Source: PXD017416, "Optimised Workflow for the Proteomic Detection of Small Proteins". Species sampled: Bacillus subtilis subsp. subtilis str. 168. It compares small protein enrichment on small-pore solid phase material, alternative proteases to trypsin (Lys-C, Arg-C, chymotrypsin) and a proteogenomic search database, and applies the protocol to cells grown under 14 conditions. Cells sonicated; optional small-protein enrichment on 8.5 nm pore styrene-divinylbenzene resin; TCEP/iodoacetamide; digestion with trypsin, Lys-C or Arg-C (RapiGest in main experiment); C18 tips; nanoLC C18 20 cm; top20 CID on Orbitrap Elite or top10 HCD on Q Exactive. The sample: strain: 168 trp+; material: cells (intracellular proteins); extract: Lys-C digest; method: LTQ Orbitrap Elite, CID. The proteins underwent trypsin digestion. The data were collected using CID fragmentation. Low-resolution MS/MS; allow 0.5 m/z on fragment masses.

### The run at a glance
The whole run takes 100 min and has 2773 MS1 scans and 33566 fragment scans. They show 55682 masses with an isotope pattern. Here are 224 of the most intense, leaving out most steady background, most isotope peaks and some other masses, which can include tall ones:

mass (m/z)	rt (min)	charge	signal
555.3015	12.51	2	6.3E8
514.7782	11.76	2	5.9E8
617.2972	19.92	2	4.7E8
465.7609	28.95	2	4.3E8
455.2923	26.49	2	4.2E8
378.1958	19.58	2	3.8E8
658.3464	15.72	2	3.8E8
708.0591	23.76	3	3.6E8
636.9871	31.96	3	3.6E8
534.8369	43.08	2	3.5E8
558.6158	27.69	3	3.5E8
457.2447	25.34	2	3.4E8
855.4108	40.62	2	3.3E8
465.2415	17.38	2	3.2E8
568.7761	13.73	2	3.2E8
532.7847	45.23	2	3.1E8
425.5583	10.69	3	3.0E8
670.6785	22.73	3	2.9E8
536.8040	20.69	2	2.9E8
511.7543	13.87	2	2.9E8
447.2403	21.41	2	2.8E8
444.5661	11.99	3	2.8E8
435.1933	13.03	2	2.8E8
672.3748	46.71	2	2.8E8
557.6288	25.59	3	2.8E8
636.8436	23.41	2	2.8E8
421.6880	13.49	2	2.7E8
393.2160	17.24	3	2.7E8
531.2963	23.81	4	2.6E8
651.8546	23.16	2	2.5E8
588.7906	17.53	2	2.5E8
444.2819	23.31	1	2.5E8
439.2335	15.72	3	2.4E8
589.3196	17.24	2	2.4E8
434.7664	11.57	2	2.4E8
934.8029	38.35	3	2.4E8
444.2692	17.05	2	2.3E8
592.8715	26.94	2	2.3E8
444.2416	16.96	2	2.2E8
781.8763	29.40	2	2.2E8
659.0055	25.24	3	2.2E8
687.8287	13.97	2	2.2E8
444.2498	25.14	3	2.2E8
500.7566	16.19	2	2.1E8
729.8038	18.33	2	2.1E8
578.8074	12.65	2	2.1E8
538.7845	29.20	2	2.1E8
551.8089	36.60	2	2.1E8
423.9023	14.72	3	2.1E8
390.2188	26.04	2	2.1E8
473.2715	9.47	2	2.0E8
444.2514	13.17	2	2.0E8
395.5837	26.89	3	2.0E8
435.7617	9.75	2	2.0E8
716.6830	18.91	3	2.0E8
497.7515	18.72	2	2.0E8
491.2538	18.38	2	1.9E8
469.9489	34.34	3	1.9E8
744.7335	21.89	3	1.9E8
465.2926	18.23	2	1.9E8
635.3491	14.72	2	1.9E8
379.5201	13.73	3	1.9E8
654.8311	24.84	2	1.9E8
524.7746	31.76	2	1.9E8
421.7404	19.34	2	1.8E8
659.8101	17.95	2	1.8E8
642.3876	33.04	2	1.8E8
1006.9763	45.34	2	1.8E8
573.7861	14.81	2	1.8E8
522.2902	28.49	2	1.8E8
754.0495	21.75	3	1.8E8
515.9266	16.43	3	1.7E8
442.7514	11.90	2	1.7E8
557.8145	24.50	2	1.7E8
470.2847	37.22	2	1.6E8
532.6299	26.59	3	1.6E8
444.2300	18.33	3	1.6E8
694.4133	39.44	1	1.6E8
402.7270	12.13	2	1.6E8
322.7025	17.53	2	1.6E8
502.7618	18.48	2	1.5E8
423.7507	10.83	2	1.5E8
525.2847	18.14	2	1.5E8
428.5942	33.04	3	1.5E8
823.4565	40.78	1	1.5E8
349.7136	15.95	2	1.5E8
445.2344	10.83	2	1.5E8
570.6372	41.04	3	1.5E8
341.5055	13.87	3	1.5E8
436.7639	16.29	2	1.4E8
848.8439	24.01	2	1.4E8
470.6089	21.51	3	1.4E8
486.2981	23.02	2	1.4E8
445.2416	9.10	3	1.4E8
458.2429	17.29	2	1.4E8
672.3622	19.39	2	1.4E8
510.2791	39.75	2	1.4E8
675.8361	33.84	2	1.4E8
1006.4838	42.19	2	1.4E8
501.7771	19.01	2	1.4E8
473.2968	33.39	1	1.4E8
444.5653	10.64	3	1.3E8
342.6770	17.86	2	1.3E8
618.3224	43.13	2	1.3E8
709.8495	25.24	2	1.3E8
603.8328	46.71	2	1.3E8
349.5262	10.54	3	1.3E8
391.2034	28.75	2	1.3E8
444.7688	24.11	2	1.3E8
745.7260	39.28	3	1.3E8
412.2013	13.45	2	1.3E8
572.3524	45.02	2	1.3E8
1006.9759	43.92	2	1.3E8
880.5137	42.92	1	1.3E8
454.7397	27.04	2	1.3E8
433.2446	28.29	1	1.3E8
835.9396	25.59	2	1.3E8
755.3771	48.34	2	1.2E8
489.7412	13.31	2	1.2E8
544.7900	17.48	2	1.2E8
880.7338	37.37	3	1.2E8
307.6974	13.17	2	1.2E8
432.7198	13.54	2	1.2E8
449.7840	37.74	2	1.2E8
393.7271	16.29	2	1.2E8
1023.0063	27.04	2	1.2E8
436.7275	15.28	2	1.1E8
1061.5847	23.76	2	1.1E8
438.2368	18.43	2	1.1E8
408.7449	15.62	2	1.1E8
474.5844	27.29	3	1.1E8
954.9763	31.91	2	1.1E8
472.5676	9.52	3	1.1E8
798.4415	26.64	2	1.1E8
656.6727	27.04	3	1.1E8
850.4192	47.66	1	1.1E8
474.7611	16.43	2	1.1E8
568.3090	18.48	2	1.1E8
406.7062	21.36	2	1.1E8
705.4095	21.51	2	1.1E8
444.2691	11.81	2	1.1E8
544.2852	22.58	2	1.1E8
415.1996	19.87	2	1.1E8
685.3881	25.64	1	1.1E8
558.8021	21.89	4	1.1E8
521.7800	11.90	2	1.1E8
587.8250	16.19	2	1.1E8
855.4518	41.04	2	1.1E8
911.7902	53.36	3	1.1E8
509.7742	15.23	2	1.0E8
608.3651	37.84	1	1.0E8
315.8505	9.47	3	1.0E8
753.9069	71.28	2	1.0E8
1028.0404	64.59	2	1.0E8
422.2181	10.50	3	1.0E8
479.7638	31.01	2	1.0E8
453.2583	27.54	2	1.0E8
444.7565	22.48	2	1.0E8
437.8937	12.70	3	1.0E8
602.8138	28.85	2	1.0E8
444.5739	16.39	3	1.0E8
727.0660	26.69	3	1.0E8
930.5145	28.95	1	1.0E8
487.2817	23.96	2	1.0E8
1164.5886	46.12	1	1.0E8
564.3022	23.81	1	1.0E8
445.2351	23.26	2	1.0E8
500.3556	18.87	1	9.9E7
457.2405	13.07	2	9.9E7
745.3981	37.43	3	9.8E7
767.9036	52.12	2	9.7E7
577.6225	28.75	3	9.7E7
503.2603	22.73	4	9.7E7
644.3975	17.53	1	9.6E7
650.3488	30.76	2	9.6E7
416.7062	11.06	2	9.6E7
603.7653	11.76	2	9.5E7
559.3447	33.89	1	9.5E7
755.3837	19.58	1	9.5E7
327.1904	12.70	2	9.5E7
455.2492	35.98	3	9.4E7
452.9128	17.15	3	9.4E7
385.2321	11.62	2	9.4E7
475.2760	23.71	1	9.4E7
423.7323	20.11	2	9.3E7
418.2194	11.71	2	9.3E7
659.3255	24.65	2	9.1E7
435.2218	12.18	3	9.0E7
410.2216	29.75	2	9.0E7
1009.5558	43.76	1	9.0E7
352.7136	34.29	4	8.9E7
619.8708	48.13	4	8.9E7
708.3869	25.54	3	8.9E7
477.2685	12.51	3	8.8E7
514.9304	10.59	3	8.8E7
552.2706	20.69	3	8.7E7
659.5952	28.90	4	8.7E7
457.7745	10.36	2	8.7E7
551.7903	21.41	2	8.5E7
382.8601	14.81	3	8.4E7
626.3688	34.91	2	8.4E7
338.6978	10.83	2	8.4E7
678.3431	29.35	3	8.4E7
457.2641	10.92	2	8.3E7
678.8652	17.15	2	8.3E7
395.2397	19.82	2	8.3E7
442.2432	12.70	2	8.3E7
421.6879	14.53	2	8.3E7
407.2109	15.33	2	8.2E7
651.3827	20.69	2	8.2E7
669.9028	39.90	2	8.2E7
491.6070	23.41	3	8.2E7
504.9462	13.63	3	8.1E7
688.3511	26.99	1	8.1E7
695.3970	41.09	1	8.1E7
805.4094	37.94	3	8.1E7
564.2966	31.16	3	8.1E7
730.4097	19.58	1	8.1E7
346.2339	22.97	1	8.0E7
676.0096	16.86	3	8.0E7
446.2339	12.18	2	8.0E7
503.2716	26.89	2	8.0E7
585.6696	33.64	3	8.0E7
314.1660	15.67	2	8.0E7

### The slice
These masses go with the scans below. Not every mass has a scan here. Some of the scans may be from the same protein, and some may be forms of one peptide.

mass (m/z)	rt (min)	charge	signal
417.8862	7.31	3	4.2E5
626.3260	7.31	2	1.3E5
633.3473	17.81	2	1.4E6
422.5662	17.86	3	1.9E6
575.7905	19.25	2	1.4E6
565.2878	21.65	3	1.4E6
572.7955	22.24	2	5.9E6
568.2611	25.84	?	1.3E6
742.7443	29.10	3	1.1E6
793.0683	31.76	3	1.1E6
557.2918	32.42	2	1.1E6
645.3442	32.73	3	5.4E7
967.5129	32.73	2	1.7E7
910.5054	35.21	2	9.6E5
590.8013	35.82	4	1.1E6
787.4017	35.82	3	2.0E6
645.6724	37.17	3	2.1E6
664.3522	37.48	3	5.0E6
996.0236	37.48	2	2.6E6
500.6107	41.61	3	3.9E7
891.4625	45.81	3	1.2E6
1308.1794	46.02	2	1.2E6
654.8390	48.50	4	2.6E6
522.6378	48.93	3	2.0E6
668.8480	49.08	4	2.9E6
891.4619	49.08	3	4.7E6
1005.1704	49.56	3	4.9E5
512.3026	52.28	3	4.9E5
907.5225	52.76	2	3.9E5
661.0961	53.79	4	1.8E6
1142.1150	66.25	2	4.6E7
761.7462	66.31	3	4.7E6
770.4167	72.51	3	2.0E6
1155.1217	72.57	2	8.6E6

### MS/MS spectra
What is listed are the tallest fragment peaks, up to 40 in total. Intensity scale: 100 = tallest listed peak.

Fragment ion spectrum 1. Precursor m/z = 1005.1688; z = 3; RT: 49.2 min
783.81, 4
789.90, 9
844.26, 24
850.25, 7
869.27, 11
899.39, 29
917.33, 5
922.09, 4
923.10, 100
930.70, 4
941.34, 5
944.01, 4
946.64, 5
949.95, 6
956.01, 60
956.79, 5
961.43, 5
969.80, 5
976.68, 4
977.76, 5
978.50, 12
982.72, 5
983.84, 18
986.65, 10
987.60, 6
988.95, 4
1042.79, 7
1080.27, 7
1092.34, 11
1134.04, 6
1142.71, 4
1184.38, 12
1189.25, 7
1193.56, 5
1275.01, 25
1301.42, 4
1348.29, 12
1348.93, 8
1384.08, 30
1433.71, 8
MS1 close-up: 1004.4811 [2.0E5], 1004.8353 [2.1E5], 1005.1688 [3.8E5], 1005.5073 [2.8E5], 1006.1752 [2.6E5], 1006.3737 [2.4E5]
Matched peaks: b16++ 869.27, b19++ 1042.79, b21++ 1142.71, b23++ 1275.01, b24++ 1348.29, b24+++ 899.39, b25++ 1384.08, b25+++ 923.10, b26+++ 956.01, b22-H2O++ 1184.38
Top hit: KRDTSAGIDTTSIFSRPSYVTTYFAVE isolated at M+1
Conf.: 85%

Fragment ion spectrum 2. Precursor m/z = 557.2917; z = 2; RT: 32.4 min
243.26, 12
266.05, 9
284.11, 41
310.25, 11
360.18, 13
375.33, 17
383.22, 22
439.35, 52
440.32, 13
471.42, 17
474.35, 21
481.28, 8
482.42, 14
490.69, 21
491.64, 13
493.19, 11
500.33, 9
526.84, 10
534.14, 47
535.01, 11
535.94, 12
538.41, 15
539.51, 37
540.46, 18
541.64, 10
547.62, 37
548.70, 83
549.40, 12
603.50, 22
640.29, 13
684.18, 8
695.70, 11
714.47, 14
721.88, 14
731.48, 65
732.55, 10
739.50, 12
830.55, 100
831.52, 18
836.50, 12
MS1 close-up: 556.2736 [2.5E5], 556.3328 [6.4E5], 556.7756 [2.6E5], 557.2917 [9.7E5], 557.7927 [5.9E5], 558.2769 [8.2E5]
Matched peaks: y3 375.33, y4 474.35, y5 603.50, y6 731.48, y7 830.55, b2 284.11, b3 383.22, b5 640.29, b6 739.50, y6-NH3 714.47, precursor-H2O++ 548.70, y6 M+1 732.55, y7 M+1 831.52
Top hit: (+26)-EQVQEVLDK
Conf.: 80%

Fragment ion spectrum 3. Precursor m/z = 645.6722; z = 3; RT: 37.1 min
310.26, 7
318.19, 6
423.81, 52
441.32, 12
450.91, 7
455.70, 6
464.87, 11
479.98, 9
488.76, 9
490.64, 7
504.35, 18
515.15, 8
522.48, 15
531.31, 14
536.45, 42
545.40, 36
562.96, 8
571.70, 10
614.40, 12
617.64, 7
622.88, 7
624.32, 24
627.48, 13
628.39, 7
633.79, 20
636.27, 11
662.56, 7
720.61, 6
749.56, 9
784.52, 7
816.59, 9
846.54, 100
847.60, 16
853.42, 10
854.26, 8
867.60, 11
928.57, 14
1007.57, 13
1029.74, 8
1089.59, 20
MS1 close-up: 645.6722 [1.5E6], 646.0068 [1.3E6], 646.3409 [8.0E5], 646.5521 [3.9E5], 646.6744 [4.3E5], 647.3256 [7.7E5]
Matched peaks: none
Top hit: no peptide assigned

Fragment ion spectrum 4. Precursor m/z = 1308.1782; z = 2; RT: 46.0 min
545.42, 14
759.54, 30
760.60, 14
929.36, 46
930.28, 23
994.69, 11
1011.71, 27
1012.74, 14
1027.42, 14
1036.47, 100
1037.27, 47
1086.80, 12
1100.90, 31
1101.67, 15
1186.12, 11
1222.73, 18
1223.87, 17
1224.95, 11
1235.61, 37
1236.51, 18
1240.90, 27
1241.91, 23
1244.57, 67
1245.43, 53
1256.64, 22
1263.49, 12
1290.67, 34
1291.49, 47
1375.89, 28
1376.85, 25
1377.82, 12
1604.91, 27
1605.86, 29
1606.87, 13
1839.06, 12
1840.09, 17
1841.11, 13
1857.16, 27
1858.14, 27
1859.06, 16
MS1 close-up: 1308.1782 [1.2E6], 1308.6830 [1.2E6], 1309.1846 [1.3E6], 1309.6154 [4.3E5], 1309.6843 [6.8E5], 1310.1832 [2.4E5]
Matched peaks: y5 545.42, y7 759.54, y10 1086.80, y12 1375.89, y15 1604.91, b8 1011.71, b11 1240.90, b16 1857.16, b16++ 929.36, b18++ 1036.47, b19++ 1100.90, b22++ 1235.61, b8-NH3 994.69, b11-H2O 1222.73, b16-H2O 1839.06, b16-NH3 1840.09, y7 M+1 760.60, b8 M+1 1012.74, b11 M+1 1241.91, y12 M+1 1376.85, y15 M+1 1605.86, b16-NH3 M+1 1841.11, b16 M+1 1858.14
Top hit: LRPFLLRDGGDC(cam)ELVDVDEGIVK
Conf.: 90%

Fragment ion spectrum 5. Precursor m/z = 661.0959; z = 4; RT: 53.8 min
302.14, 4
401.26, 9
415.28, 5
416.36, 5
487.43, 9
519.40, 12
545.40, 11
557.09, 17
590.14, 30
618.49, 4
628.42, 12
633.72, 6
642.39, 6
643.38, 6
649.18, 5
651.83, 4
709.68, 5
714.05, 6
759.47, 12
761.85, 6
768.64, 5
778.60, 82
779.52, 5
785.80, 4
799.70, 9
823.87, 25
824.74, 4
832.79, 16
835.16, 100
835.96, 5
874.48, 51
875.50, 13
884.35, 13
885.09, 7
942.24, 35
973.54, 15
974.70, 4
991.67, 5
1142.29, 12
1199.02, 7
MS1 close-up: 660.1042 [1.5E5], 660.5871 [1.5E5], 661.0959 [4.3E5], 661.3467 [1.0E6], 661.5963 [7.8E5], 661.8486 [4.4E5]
Compared with scan 4, this peptide measures about 26.01 Da heavier. The peaks in common include scan 4's y5 and y7. Moved by the same mass, divided by the ion's charge: that scan's b16++ to 942.24.
Matched peaks: y5 545.40, y7 759.47, y8 874.48, y9 973.54, y9++ 487.43, b12++ 714.05, b13++ 778.60, b14++ 835.16, b14+++ 557.09, b15++ 884.35, b15+++ 590.14, b16++ 942.24, b16+++ 628.42, b17++ 991.67, b20++ 1142.29, b21+++ 799.70, b22+++ 832.79, y6-H2O 642.39, y6-NH3 643.38, b8++ or b13+++ 519.40, y8 M+1 875.50, y9 M+1 974.70
Top hit: (+26)-LRPFLLRDGGDC(cam)ELVDVDEGIVK
Conf.: 55%

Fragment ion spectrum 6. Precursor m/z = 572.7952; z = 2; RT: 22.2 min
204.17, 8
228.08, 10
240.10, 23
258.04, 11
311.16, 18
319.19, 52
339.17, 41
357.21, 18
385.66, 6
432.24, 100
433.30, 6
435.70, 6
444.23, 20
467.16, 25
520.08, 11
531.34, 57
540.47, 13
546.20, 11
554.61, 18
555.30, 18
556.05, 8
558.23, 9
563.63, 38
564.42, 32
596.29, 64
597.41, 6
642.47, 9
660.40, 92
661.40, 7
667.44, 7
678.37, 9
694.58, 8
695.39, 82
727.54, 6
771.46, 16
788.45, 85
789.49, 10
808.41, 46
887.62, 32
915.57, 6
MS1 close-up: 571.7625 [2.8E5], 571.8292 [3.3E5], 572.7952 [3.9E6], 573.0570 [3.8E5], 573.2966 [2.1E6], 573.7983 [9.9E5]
Matched peaks: y2 319.19, y3 432.24, y4 531.34, y5 660.40, y6 788.45, y7 887.62, y7++ 444.23, b2 258.04, b3 357.21, y5-H2O 642.47, y6-NH3 771.46, y6-H2O++ 385.66, b2-H2O 240.10, b3-H2O 339.17, b4-H2O 467.16, b5-H2O 596.29, b6-H2O 695.39, b7-H2O 808.41, precursor-H2O++ 563.63, y3 M+1 433.30, y5 M+1 661.40, y6 M+1 789.49
Top hit: EQVQEVLD(cam)K
Conf.: 70%
Could also be: EQVQEVLDK(cam) - 5%

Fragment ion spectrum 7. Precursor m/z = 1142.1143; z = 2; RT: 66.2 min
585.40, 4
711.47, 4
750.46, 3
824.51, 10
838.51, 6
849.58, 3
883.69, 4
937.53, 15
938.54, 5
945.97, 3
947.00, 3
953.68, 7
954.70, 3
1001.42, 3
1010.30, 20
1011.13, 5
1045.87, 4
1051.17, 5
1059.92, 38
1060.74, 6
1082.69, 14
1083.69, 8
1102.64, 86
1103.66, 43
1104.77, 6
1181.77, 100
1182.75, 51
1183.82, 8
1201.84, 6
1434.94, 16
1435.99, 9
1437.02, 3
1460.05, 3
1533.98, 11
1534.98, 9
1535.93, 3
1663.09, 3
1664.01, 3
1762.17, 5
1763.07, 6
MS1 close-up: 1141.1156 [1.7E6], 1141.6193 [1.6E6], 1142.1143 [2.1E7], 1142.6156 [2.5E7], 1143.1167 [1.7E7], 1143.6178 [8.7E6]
Matched peaks: y6 750.46, y7 849.58, y10 1102.64, y11 1201.84, b7 711.47, b8 824.51, b9 953.68, b10 1082.69, b11 1181.77, b14 1434.94, b15 1533.98, b16 1663.09, b17 1762.17, b19++ 1010.30, b20++ 1059.92, b9 M+1 954.70, b10 M+1 1083.69, y10 M+1 1103.66, b11 M+1 1182.75, b14 M+1 1435.99, b15 M+1 1534.98, b16 M+1 1664.01, b17 M+1 1763.07
Top hit: AGIERALLEEVPGVVEVEQVF
Conf.: 99%

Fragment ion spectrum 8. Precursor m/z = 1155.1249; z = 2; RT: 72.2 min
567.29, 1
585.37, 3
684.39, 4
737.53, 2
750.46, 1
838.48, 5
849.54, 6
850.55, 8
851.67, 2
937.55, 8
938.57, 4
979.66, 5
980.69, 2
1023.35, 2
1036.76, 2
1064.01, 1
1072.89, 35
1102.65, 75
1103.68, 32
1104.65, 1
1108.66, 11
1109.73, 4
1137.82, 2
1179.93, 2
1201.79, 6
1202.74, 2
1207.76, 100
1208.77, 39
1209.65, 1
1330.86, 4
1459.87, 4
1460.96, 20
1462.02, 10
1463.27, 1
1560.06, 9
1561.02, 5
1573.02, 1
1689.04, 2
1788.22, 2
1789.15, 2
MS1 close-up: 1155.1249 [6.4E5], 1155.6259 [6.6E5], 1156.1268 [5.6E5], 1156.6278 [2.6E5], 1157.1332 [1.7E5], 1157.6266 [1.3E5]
Relative to scan 7, the neutral mass is about 26.02 Da heavier. Recurring here: that scan's y6, y7, y10 and y11. Moved by the same mass: that scan's b7 to 737.53, b8 to 850.55, b9 to 979.66, b10 to 1108.66, b11 to 1207.76.
Matched peaks: y6 750.46, y7 849.54, y10 1102.65, y11 1201.79, y12 1330.86, y13 1459.87, b7 737.53, b8 850.55, b9 979.66, b10 1108.66, b11 1207.76, b14 1460.96, b15 1560.06, b16 1689.04, b17 1788.22, b20++ 1072.89, b8 M+1 851.67, b9 M+1 980.69, y10 M+1 1103.68, b10 M+1 1109.73, y11 M+1 1202.74, b11 M+1 1208.77, b14 M+1 1462.02, b15 M+1 1561.02, b17 M+1 1789.15
Top hit: (+26)-AGIERALLEEVPGVVEVEQVF
Conf.: 75%

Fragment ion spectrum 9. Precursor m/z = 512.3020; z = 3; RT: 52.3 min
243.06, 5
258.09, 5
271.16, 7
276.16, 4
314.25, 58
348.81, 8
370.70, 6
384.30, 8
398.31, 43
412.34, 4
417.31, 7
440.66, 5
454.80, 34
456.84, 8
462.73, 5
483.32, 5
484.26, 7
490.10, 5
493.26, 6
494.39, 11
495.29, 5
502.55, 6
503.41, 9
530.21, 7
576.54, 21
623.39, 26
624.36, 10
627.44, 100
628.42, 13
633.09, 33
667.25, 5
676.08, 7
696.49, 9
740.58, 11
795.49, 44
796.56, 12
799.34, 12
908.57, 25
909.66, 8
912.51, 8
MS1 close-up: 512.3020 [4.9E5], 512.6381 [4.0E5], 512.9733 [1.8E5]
Matched peaks: none
Top hit: none found

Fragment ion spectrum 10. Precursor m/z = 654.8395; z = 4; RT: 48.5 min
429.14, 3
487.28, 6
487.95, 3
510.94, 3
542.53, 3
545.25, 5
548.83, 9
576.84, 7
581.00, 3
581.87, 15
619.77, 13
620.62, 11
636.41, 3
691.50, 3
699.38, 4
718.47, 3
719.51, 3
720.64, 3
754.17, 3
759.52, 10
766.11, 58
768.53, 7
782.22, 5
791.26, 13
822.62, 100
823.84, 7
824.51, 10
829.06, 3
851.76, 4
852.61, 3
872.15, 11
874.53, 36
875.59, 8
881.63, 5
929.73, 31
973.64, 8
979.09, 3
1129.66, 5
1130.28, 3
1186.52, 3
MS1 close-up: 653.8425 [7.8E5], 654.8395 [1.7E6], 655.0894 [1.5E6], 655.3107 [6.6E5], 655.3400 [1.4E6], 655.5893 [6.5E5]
Matched peaks: y5 545.25, y7 759.52, y8 874.53, y9 973.64, b13++ 766.11, b14++ 822.62, b14+++ 548.83, b15++ 872.15, b15+++ 581.87, b16++ 929.73, b17++ 979.09, b20++ 1129.66, b21+++ 791.26, b22+++ 824.51, y8 M+1 875.59
Top hit: LRPFLLR(cit)DGGDC(cam)ELVDVDEGIVK
Conf.: 15%
Could also be: LR(cit)PFLLRDGGDC(cam)ELVDVDEGIVK - 10%

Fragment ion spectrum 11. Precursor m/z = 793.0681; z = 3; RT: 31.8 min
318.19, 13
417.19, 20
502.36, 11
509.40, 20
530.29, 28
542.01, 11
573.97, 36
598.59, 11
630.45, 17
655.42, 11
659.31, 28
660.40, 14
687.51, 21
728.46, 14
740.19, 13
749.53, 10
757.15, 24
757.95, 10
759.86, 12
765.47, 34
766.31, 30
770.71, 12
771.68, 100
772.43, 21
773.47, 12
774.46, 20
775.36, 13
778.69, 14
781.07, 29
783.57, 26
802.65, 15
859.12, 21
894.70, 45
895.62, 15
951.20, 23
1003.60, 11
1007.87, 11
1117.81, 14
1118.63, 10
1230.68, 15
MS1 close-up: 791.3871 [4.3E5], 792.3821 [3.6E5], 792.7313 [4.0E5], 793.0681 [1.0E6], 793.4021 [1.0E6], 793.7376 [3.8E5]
Matched peaks: y9 1003.60, y9++ 502.36, y10 1117.81, y11 1230.68, b6 783.57, b8++ 509.40, b9++ 573.97, b10++ 630.45, b11++ 687.51, b13++ 802.65, b14++ 859.12, b15++ 894.70, b16++ 951.20, b17++ 1007.87, b6-H2O 765.47, y10 M+1 1118.63
Top hit: RYSQM(ox)TPHELNTEIALLSEK isolated at M+1
Conf.: 95%

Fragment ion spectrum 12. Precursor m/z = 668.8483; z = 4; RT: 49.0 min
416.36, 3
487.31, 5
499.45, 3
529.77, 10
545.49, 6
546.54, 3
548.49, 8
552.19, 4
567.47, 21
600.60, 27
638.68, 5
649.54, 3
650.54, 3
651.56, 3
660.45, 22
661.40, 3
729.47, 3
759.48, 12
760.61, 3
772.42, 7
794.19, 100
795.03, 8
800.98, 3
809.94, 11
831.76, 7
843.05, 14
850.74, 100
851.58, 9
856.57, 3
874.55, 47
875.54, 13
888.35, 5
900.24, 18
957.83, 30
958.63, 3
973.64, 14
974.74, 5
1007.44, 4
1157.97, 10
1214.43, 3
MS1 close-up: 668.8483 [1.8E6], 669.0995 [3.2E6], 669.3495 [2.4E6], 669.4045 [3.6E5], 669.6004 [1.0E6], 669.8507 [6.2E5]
Matched peaks: y4 416.36, y5 545.49, y6 660.45, y7 759.48, y8 874.55, y9 973.64, y9++ 487.31, y15++ 831.76, b11++ 649.54, b12++ 729.47, b13++ 794.19, b13+++ 529.77, b14++ 850.74, b14+++ 567.47, b15++ 900.24, b15+++ 600.60, b16++ 957.83, b20++ 1157.97, b21++ 1214.43, b21+++ 809.94, b22+++ 843.05, y8-H2O 856.57, y6 M+1 661.40, y7 M+1 760.61, y8 M+1 875.54, y9 M+1 974.74
Top hit: LRPFLLRDGGD(cam)C(cam)ELVDVDEGIVK
Conf.: 20%
Could also be: LRPFLLRD(cam)GGDC(cam)ELVDVDEGIVK - 15%; (cam)-LRPFLLRDGGDC(cam)ELVDVDEGIVK - 15%

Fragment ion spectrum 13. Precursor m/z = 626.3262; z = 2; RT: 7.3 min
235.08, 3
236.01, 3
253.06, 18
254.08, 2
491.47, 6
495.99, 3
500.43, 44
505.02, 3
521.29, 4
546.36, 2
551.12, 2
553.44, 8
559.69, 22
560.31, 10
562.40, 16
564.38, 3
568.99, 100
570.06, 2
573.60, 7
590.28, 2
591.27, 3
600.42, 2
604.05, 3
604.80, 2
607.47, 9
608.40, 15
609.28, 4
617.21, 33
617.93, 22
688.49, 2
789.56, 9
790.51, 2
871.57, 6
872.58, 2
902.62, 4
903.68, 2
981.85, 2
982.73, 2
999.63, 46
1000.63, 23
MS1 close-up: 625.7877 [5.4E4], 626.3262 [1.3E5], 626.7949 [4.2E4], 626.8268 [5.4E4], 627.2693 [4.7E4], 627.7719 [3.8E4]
Matched peaks: y5 688.49, y6 789.56, y7 902.62, y8 999.63, y8++ 500.43, y9++ 568.99, b2 253.06, b5 564.38, y8-NH3 982.73, y8-H2O++ 491.47, b2-H2O 235.08, b5-H2O 546.36, precursor-H2O++ 617.21, y6 M+1 790.51, y7 M+1 903.68, y8 M+1 1000.63
Top hit: DHPLTEQQRK
Conf.: 99%

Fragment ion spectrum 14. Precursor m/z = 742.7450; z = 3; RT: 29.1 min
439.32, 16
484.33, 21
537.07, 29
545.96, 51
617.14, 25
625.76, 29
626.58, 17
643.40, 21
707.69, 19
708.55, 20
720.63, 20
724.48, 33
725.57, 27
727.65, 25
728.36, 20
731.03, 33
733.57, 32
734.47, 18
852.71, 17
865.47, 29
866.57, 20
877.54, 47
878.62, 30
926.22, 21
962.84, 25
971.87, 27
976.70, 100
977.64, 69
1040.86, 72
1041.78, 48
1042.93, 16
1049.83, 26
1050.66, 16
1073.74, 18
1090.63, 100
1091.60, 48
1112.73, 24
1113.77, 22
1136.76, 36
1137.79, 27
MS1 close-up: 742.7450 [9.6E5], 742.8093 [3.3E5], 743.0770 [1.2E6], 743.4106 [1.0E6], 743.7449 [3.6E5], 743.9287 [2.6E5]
Matched peaks: y7 865.47, y9 1090.63, y9++ 545.96, y10++ 625.76, y16++ 971.87, b9 877.54, b9++ 439.32, b11 1136.76, b16++ 852.71, b17++ 926.22, b19++ 1040.86, b10 or b18++ 976.70, y7 M+1 866.57, b9 M+1 878.62, y9 M+1 1091.60, b11 M+1 1137.79
Top hit: AAAAPRIILVC(cam)PQGERFTQK
Conf.: 99%

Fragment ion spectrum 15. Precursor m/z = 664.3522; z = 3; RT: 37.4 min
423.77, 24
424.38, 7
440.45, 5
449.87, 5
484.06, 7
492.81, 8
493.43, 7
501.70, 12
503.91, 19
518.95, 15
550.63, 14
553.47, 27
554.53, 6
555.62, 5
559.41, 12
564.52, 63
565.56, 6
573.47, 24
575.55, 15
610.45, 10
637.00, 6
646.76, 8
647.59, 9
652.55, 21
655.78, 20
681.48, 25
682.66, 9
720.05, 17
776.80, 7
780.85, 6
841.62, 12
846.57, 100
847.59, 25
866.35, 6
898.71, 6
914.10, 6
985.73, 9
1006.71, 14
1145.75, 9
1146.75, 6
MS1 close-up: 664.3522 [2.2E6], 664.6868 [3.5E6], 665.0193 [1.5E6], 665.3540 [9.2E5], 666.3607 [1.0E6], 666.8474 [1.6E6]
Matched peaks: y5 575.55, y8 846.57, y9 1006.71, y9++ 503.91, y12++ 655.78, y14++ 720.05, y15++ 776.80, b3 440.45, b4 553.47, b5 610.45, b6 681.48, b7 841.62, b8 898.71, b8++ 449.87, b9 985.73, b9++ 493.43, b10 1145.75, b10++ 573.47, b10-H2O++ 564.52, b17-H2O++ 914.10, b4 M+1 554.53, b6 M+1 682.66, y8 M+1 847.59, b10 M+1 1146.75
Top hit: (cam)-LRLLGAC(cam)GSC(cam)PSSTITLK
Conf.: 70%

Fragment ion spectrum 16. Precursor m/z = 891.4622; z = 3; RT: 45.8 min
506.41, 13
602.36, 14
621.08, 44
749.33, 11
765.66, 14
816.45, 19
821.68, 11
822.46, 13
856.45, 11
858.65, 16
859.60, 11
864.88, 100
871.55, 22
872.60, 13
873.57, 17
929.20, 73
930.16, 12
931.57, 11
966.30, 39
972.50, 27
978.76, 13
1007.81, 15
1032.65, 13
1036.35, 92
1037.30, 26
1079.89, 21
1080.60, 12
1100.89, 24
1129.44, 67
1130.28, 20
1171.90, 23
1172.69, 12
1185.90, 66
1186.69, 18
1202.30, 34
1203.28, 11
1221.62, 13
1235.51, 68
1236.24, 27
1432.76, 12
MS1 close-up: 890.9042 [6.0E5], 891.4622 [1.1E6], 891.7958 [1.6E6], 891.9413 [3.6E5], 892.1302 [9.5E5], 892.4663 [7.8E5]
Matched peaks: none
Top hit: unassigned

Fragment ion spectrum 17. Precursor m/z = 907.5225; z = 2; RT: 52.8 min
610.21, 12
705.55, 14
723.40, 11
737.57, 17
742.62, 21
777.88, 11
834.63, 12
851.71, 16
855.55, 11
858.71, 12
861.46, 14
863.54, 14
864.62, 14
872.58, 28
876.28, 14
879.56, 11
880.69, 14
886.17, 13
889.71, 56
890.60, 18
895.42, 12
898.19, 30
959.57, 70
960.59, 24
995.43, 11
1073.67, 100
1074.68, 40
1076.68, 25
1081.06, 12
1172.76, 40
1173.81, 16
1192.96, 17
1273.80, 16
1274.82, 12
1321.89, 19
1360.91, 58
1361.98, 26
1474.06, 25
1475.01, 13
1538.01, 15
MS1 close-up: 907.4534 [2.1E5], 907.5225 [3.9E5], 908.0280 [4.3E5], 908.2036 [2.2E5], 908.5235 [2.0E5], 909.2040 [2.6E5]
Matched peaks: y9 959.57, y10 1073.67, y11 1172.76, y12 1273.80, y13 1360.91, y14 1474.06, y14++ 737.57, b9 855.55, precursor-H2O++ 898.19, y9 M+1 960.59, y10 M+1 1074.68, y11 M+1 1173.81, y12 M+1 1274.82, y13 M+1 1361.98, y14 M+1 1475.01
Top hit: IGAVISTVNPEIAFAAIK
Conf.: 90%

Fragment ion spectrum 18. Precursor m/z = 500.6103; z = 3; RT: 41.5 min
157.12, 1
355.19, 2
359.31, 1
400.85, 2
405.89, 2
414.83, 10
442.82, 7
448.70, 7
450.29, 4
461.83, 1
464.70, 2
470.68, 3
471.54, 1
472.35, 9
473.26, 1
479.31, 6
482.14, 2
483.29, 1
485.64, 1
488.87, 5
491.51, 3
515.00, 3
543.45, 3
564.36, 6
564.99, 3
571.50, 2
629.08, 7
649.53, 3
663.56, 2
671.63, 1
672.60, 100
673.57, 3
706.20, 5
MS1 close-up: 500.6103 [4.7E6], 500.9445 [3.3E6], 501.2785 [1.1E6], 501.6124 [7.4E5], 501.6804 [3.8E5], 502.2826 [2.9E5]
Matched peaks: y6 672.60, y8++ 479.31, b5 543.45, b7++ or y7++ 414.83, y6 M+1 673.57
Top hit: LEDANERIAELVK
Conf.: 55%

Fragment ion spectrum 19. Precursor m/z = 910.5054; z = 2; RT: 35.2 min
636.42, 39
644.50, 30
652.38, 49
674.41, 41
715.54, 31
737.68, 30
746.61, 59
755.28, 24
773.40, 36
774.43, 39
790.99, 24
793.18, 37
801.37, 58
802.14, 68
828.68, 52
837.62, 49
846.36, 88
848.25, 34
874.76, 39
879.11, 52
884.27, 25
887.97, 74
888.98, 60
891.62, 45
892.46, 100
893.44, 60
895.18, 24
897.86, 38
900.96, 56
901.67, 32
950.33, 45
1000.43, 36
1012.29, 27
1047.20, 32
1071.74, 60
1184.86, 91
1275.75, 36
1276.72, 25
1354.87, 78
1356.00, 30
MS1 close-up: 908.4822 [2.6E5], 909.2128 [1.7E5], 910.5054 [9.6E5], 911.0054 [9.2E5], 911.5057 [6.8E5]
Matched peaks: y5 644.50, y6 715.54, y7 828.68, y9 1071.74, y10 1184.86, y12 1354.87, y13++ 746.61, b6 636.42, b12 1275.75, precursor-H2O++ 901.67, b12 M+1 1276.72, y12 M+1 1356.00
Top hit: AEQHGIINELAVLERK
Conf.: 99%

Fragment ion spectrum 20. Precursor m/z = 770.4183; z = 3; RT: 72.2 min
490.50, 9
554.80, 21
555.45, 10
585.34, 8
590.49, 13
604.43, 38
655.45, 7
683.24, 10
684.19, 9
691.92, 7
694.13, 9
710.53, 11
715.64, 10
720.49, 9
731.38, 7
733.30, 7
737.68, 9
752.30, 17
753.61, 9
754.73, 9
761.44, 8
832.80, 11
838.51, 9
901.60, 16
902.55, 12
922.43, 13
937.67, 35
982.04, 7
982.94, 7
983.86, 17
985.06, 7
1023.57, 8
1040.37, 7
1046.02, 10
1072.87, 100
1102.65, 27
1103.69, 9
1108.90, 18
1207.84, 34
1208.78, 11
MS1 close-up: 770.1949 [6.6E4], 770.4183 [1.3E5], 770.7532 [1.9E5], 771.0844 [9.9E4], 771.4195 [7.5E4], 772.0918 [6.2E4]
Matched peaks: y10 1102.65, b7 737.68, b9++ 490.50, b10 1108.90, b10++ 554.80, b11 1207.84, b11++ 604.43, b14++ 731.38, b20++ 1072.87, b7-NH3 720.49, y10 M+1 1103.69, b11 M+1 1208.78
Top hit: (+26)-AGIERALLEEVPGVVEVEQVF
Conf.: 35%

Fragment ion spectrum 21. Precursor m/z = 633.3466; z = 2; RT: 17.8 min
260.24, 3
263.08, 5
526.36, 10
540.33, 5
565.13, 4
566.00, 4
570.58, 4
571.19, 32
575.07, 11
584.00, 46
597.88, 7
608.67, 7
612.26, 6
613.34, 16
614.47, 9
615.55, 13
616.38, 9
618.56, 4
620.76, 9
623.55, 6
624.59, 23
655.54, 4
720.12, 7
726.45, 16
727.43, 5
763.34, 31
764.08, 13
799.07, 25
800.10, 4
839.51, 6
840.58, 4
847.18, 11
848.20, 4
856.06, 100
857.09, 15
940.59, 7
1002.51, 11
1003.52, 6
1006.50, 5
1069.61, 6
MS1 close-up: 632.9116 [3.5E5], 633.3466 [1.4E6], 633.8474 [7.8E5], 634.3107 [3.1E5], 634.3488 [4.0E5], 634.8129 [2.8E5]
Matched peaks: y5 526.36, y6 613.34, y7 726.45, y8 839.51, y9 940.59, y10 1069.61, y11++ 584.00, b5 540.33, y11-H2O++ 575.07, precursor-H2O++ 624.59, y7 M+1 727.43, y8 M+1 840.58
Top hit: VPETLLSGNHAK
Conf.: 99%

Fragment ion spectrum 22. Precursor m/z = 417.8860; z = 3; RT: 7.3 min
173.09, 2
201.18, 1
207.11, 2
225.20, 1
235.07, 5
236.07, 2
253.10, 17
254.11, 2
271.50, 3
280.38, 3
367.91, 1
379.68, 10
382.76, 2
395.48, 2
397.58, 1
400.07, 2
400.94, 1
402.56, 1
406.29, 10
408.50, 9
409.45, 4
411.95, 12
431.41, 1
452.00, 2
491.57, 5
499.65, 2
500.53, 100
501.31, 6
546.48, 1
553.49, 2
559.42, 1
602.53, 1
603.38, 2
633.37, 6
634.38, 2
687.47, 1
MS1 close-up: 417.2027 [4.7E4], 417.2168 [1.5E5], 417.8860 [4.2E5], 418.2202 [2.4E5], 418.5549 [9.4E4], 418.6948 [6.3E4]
Matched peaks: y4++ 280.38, y6++ 395.48, y8++ 500.53, y9+++ 379.68, b2 253.10, b9++ 553.49, b2-H2O 235.07, precursor-H2O+++ 411.95
Top hit: DHPLTEQQRK
Conf.: 99%

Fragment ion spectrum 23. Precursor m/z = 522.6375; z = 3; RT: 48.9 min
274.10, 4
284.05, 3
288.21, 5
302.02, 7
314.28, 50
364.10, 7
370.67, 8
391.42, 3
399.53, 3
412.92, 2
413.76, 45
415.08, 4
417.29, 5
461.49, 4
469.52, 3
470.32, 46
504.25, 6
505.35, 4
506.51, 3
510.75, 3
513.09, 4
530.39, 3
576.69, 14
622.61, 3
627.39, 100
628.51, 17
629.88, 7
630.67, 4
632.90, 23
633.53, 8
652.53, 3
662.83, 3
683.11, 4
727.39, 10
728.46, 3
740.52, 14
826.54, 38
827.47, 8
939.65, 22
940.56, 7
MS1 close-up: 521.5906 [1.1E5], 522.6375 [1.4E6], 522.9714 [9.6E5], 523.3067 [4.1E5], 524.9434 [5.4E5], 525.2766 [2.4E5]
Matched peaks: y5 627.39, y5++ 314.28, y6 740.52, b6 727.39, b7 826.54, b7++ 413.76, b8 939.65, b8++ 470.32, b10-H2O++ or b10-NH3++ 576.69, y5 M+1 628.51, b6 M+1 728.46, b7 M+1 827.47, b8 M+1 940.56
Top hit: (cam)-RELALSVLETHLK
Conf.: 20%
Could also be: RE(cam)LALSVLETHLK - 15%

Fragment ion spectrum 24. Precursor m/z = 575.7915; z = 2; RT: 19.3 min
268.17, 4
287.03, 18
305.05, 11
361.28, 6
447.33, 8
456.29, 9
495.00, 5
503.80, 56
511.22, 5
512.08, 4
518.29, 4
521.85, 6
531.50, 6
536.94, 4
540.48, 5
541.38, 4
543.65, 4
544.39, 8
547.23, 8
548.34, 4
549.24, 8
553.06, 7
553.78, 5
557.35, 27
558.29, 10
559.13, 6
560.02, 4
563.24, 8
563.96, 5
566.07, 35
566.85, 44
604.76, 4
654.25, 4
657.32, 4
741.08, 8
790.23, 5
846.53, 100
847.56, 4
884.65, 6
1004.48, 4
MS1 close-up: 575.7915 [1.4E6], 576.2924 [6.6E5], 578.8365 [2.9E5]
Matched peaks: y3 361.28, y8 846.53, y9++ 503.80, y10++ 547.23, b3 305.05, b8 790.23, b10 1004.48, y4-H2O 456.29, y5-H2O 557.35, b3-H2O 287.03, precursor-H2O++ 566.85, y8 M+1 847.56
Top hit: GSC(cam)PSSTITLK
Conf.: 99%

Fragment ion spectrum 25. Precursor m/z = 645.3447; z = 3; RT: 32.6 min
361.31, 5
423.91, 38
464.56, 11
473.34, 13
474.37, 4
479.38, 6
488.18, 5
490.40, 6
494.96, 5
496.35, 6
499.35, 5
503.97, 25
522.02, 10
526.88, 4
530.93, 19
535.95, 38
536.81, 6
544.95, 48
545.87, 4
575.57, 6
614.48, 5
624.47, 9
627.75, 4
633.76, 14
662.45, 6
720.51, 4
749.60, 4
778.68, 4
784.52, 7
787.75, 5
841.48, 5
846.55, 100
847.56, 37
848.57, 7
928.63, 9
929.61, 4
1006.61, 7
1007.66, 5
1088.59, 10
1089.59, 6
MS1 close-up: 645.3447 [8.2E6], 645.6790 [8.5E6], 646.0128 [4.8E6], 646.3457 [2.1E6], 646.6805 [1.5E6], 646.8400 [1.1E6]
Compared with scan 24, the neutral mass is about 783.44 Da heavier. Recurring here: scan 24's y3, y8 and y9++. Shifted by that mass: scan 24's b3 to 1088.59 (b10 here).
Matched peaks: y3 361.31, y5 575.57, y6 662.45, y7 749.60, y8 846.55, y8++ 423.91, y9 1006.61, y9++ 503.97, b4 496.35, b6 624.47, b7 784.52, b8 841.48, b9 928.63, b9++ 464.56, b10 1088.59, b10++ 544.95, b4-NH3 479.38, b10-H2O++ 535.95, y8 M+1 847.56, b9 M+1 929.61, y9 M+1 1007.66, b10 M+1 1089.59
Top hit: LRLLGAC(cam)GSC(cam)PSSTITLK
Conf.: 99%

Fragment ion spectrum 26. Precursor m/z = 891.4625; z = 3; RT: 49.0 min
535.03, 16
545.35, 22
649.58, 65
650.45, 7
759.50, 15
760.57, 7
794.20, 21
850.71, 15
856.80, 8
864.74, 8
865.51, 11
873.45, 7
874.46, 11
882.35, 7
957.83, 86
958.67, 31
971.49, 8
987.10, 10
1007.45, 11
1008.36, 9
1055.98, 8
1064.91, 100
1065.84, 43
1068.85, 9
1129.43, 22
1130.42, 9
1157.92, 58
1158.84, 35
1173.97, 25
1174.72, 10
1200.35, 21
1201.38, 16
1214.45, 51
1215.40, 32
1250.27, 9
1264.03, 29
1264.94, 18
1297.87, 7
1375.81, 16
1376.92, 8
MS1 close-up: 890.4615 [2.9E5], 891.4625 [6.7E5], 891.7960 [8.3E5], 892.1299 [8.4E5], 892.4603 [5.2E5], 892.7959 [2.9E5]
Matched peaks: y5 545.35, y7 759.50, y8 874.46, y12 1375.81, y21++ 1173.97, b8 1068.85, b8++ 535.03, b11 1297.87, b11++ 649.58, b14++ 850.71, b16++ 957.83, b17++ 1007.45, b18++ 1064.91, b19++ 1129.43, b20++ 1157.92, b21++ 1214.45, b22++ 1264.03, y7 M+1 760.57, y12 M+1 1376.92
Top hit: (cam)-LRPFLLRDGGDC(cam)ELVDVDEGIVK
Conf.: 45%
Could also be: LRPFLLRDGGD(cam)C(cam)ELVDVDEGIVK - 10%; LRPFLLRD(cam)GGDC(cam)ELVDVDEGIVK - 10%

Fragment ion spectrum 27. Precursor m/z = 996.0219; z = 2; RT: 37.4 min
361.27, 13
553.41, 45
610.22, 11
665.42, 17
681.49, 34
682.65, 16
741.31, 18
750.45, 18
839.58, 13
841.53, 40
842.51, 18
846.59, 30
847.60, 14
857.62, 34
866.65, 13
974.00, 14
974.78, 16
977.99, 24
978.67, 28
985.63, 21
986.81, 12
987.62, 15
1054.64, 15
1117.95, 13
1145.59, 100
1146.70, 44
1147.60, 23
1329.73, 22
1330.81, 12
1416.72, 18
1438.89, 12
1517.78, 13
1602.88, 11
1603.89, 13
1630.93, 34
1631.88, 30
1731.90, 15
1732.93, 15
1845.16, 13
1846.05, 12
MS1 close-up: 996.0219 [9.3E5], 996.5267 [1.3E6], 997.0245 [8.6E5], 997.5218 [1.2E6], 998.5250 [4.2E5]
Relative to scan 25, this peptide measures about 57.02 Da heavier. Shared peaks include scan 25's y3 and y8. Moved by the same mass: scan 25's b4 to 553.41, b6 to 681.49, b7 to 841.53, b9 to 985.63, b10 to 1145.59.
Matched peaks: y3 361.27, y8 846.59, y14 1438.89, b4 553.41, b6 681.49, b7 841.53, b9 985.63, b10 1145.59, b12 1329.73, b12++ 665.42, b13 1416.72, b14 1517.78, b15 1630.93, b16 1731.90, b16++ 866.65, b16-H2O++ 857.62, a15 1602.88, b6 M+1 682.65, b7 M+1 842.51, y8 M+1 847.60, b9 M+1 986.81, b10 M+1 1146.70, b12 M+1 1330.81, b15 M+1 1631.88, b16 M+1 1732.93
Top hit: (cam)-LRLLGAC(cam)GSC(cam)PSSTITLK
Conf.: 70%

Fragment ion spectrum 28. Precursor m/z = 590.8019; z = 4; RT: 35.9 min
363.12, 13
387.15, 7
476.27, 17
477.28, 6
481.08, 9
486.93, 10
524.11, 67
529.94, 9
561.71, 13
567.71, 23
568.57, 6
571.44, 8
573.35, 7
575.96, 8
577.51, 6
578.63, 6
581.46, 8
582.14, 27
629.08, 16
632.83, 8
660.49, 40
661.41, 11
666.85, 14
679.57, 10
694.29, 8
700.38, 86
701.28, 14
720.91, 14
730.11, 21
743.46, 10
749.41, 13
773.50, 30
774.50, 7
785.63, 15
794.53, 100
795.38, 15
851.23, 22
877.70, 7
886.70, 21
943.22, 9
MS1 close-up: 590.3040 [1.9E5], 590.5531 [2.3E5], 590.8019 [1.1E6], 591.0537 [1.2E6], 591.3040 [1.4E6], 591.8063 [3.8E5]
Matched peaks: y3 363.12, y4 476.27, y6 660.49, y7 773.50, b11++ 679.57, b12++ 730.11, b13++ 794.53, b14++ 851.23, b15++ 886.70, b16++ 943.22, b17+++ 666.85, y5-H2O 571.44, b12-H2O++ 720.91, y4 M+1 477.28, y6 M+1 661.41, y7 M+1 774.50
Top hit: RYSQMTPHELNTEIALLSEK
Conf.: 90%

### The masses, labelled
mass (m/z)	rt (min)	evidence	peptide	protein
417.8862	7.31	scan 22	DHPLTEQQRK	trmD
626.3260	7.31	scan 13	DHPLTEQQRK	trmD
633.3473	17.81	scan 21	VPETLLSGNHAK	trmD
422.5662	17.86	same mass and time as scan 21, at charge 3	VPETLLSGNHAK	trmD
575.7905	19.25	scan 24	GSC(cam)PSSTITLK	yutI
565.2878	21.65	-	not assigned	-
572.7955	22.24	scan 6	EQVQEVLD(cam)K (uncertain)	yutI, if the peptide is right
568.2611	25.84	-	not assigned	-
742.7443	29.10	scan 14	AAAAPRIILVC(cam)PQGERFTQK	trmD
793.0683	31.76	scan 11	RYSQM(ox)TPHELNTEIALLSEK isolated at M+1	yfhH
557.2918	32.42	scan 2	(+26)-EQVQEVLDK (uncertain)	yutI, if the peptide is right
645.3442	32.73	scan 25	LRLLGAC(cam)GSC(cam)PSSTITLK	yutI
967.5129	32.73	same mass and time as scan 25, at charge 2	LRLLGAC(cam)GSC(cam)PSSTITLK	yutI
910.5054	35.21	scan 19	AEQHGIINELAVLERK	yfhH
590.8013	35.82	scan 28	RYSQMTPHELNTEIALLSEK	yfhH
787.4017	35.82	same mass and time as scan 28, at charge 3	RYSQMTPHELNTEIALLSEK	yfhH
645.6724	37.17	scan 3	not assigned	-
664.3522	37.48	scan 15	(cam)-LRLLGAC(cam)GSC(cam)PSSTITLK (uncertain)	yutI, if the peptide is right
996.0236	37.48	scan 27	(cam)-LRLLGAC(cam)GSC(cam)PSSTITLK (uncertain)	yutI, if the peptide is right
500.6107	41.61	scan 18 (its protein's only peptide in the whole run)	LEDANERIAELVK (uncertain)	desK, if the peptide is right (rests on one peptide)
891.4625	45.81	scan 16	not assigned	-
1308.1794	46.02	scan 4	LRPFLLRDGGDC(cam)ELVDVDEGIVK	yutI
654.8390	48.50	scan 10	LRPFLLR(cit)DGGDC(cam)ELVDVDEGIVK (only a guess)	yutI, if the peptide is right
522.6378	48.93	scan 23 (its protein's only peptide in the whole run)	(cam)-RELALSVLETHLK (only a guess)	PLP-dependent aminotransferase family protein (A0A8I2B5J6), if the peptide is right (rests on one peptide)
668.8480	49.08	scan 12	LRPFLLRDGGD(cam)C(cam)ELVDVDEGIVK (only a guess)	yutI, if the peptide is right
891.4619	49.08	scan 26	(cam)-LRPFLLRDGGDC(cam)ELVDVDEGIVK (only a guess)	yutI, if the peptide is right
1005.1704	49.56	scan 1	KRDTSAGIDTTSIFSRPSYVTTYFAVE isolated at M+1	hmoB
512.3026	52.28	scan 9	not assigned	-
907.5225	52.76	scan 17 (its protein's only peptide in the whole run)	IGAVISTVNPEIAFAAIK	tagA (rests on one peptide)
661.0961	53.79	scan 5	(+26)-LRPFLLRDGGDC(cam)ELVDVDEGIVK (uncertain)	yutI, if the peptide is right
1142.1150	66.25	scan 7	AGIERALLEEVPGVVEVEQVF	yutI
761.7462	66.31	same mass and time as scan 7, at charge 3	AGIERALLEEVPGVVEVEQVF	yutI
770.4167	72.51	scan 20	(+26)-AGIERALLEEVPGVVEVEQVF (only a guess)	yutI, if the peptide is right
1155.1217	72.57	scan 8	(+26)-AGIERALLEEVPGVVEVEQVF (uncertain)	yutI, if the peptide is right

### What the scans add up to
- Scans 4, 7, 24 and 25: 4 peptides of Putative nitrogen fixation protein YutI (yutI, O32119). These scans cover residues 50-111 of its 111 residues. Scans 2, 5, 6, 8, 10, 12, 15, 20, 26 and 27 may belong here too.
- Scans 11, 19 and 28: 2 peptides of Uncharacterized protein YfhH (yfhH, O31576). These scans cover residues 4-23 and 27-42 of its 104 residues.
- Scans 13, 14, 21 and 22: 3 peptides of tRNA (guanine-N(1)-)-methyltransferase (trmD, O31741). These scans cover residues 78-97, 192-203 and 226-235 of its 243 residues.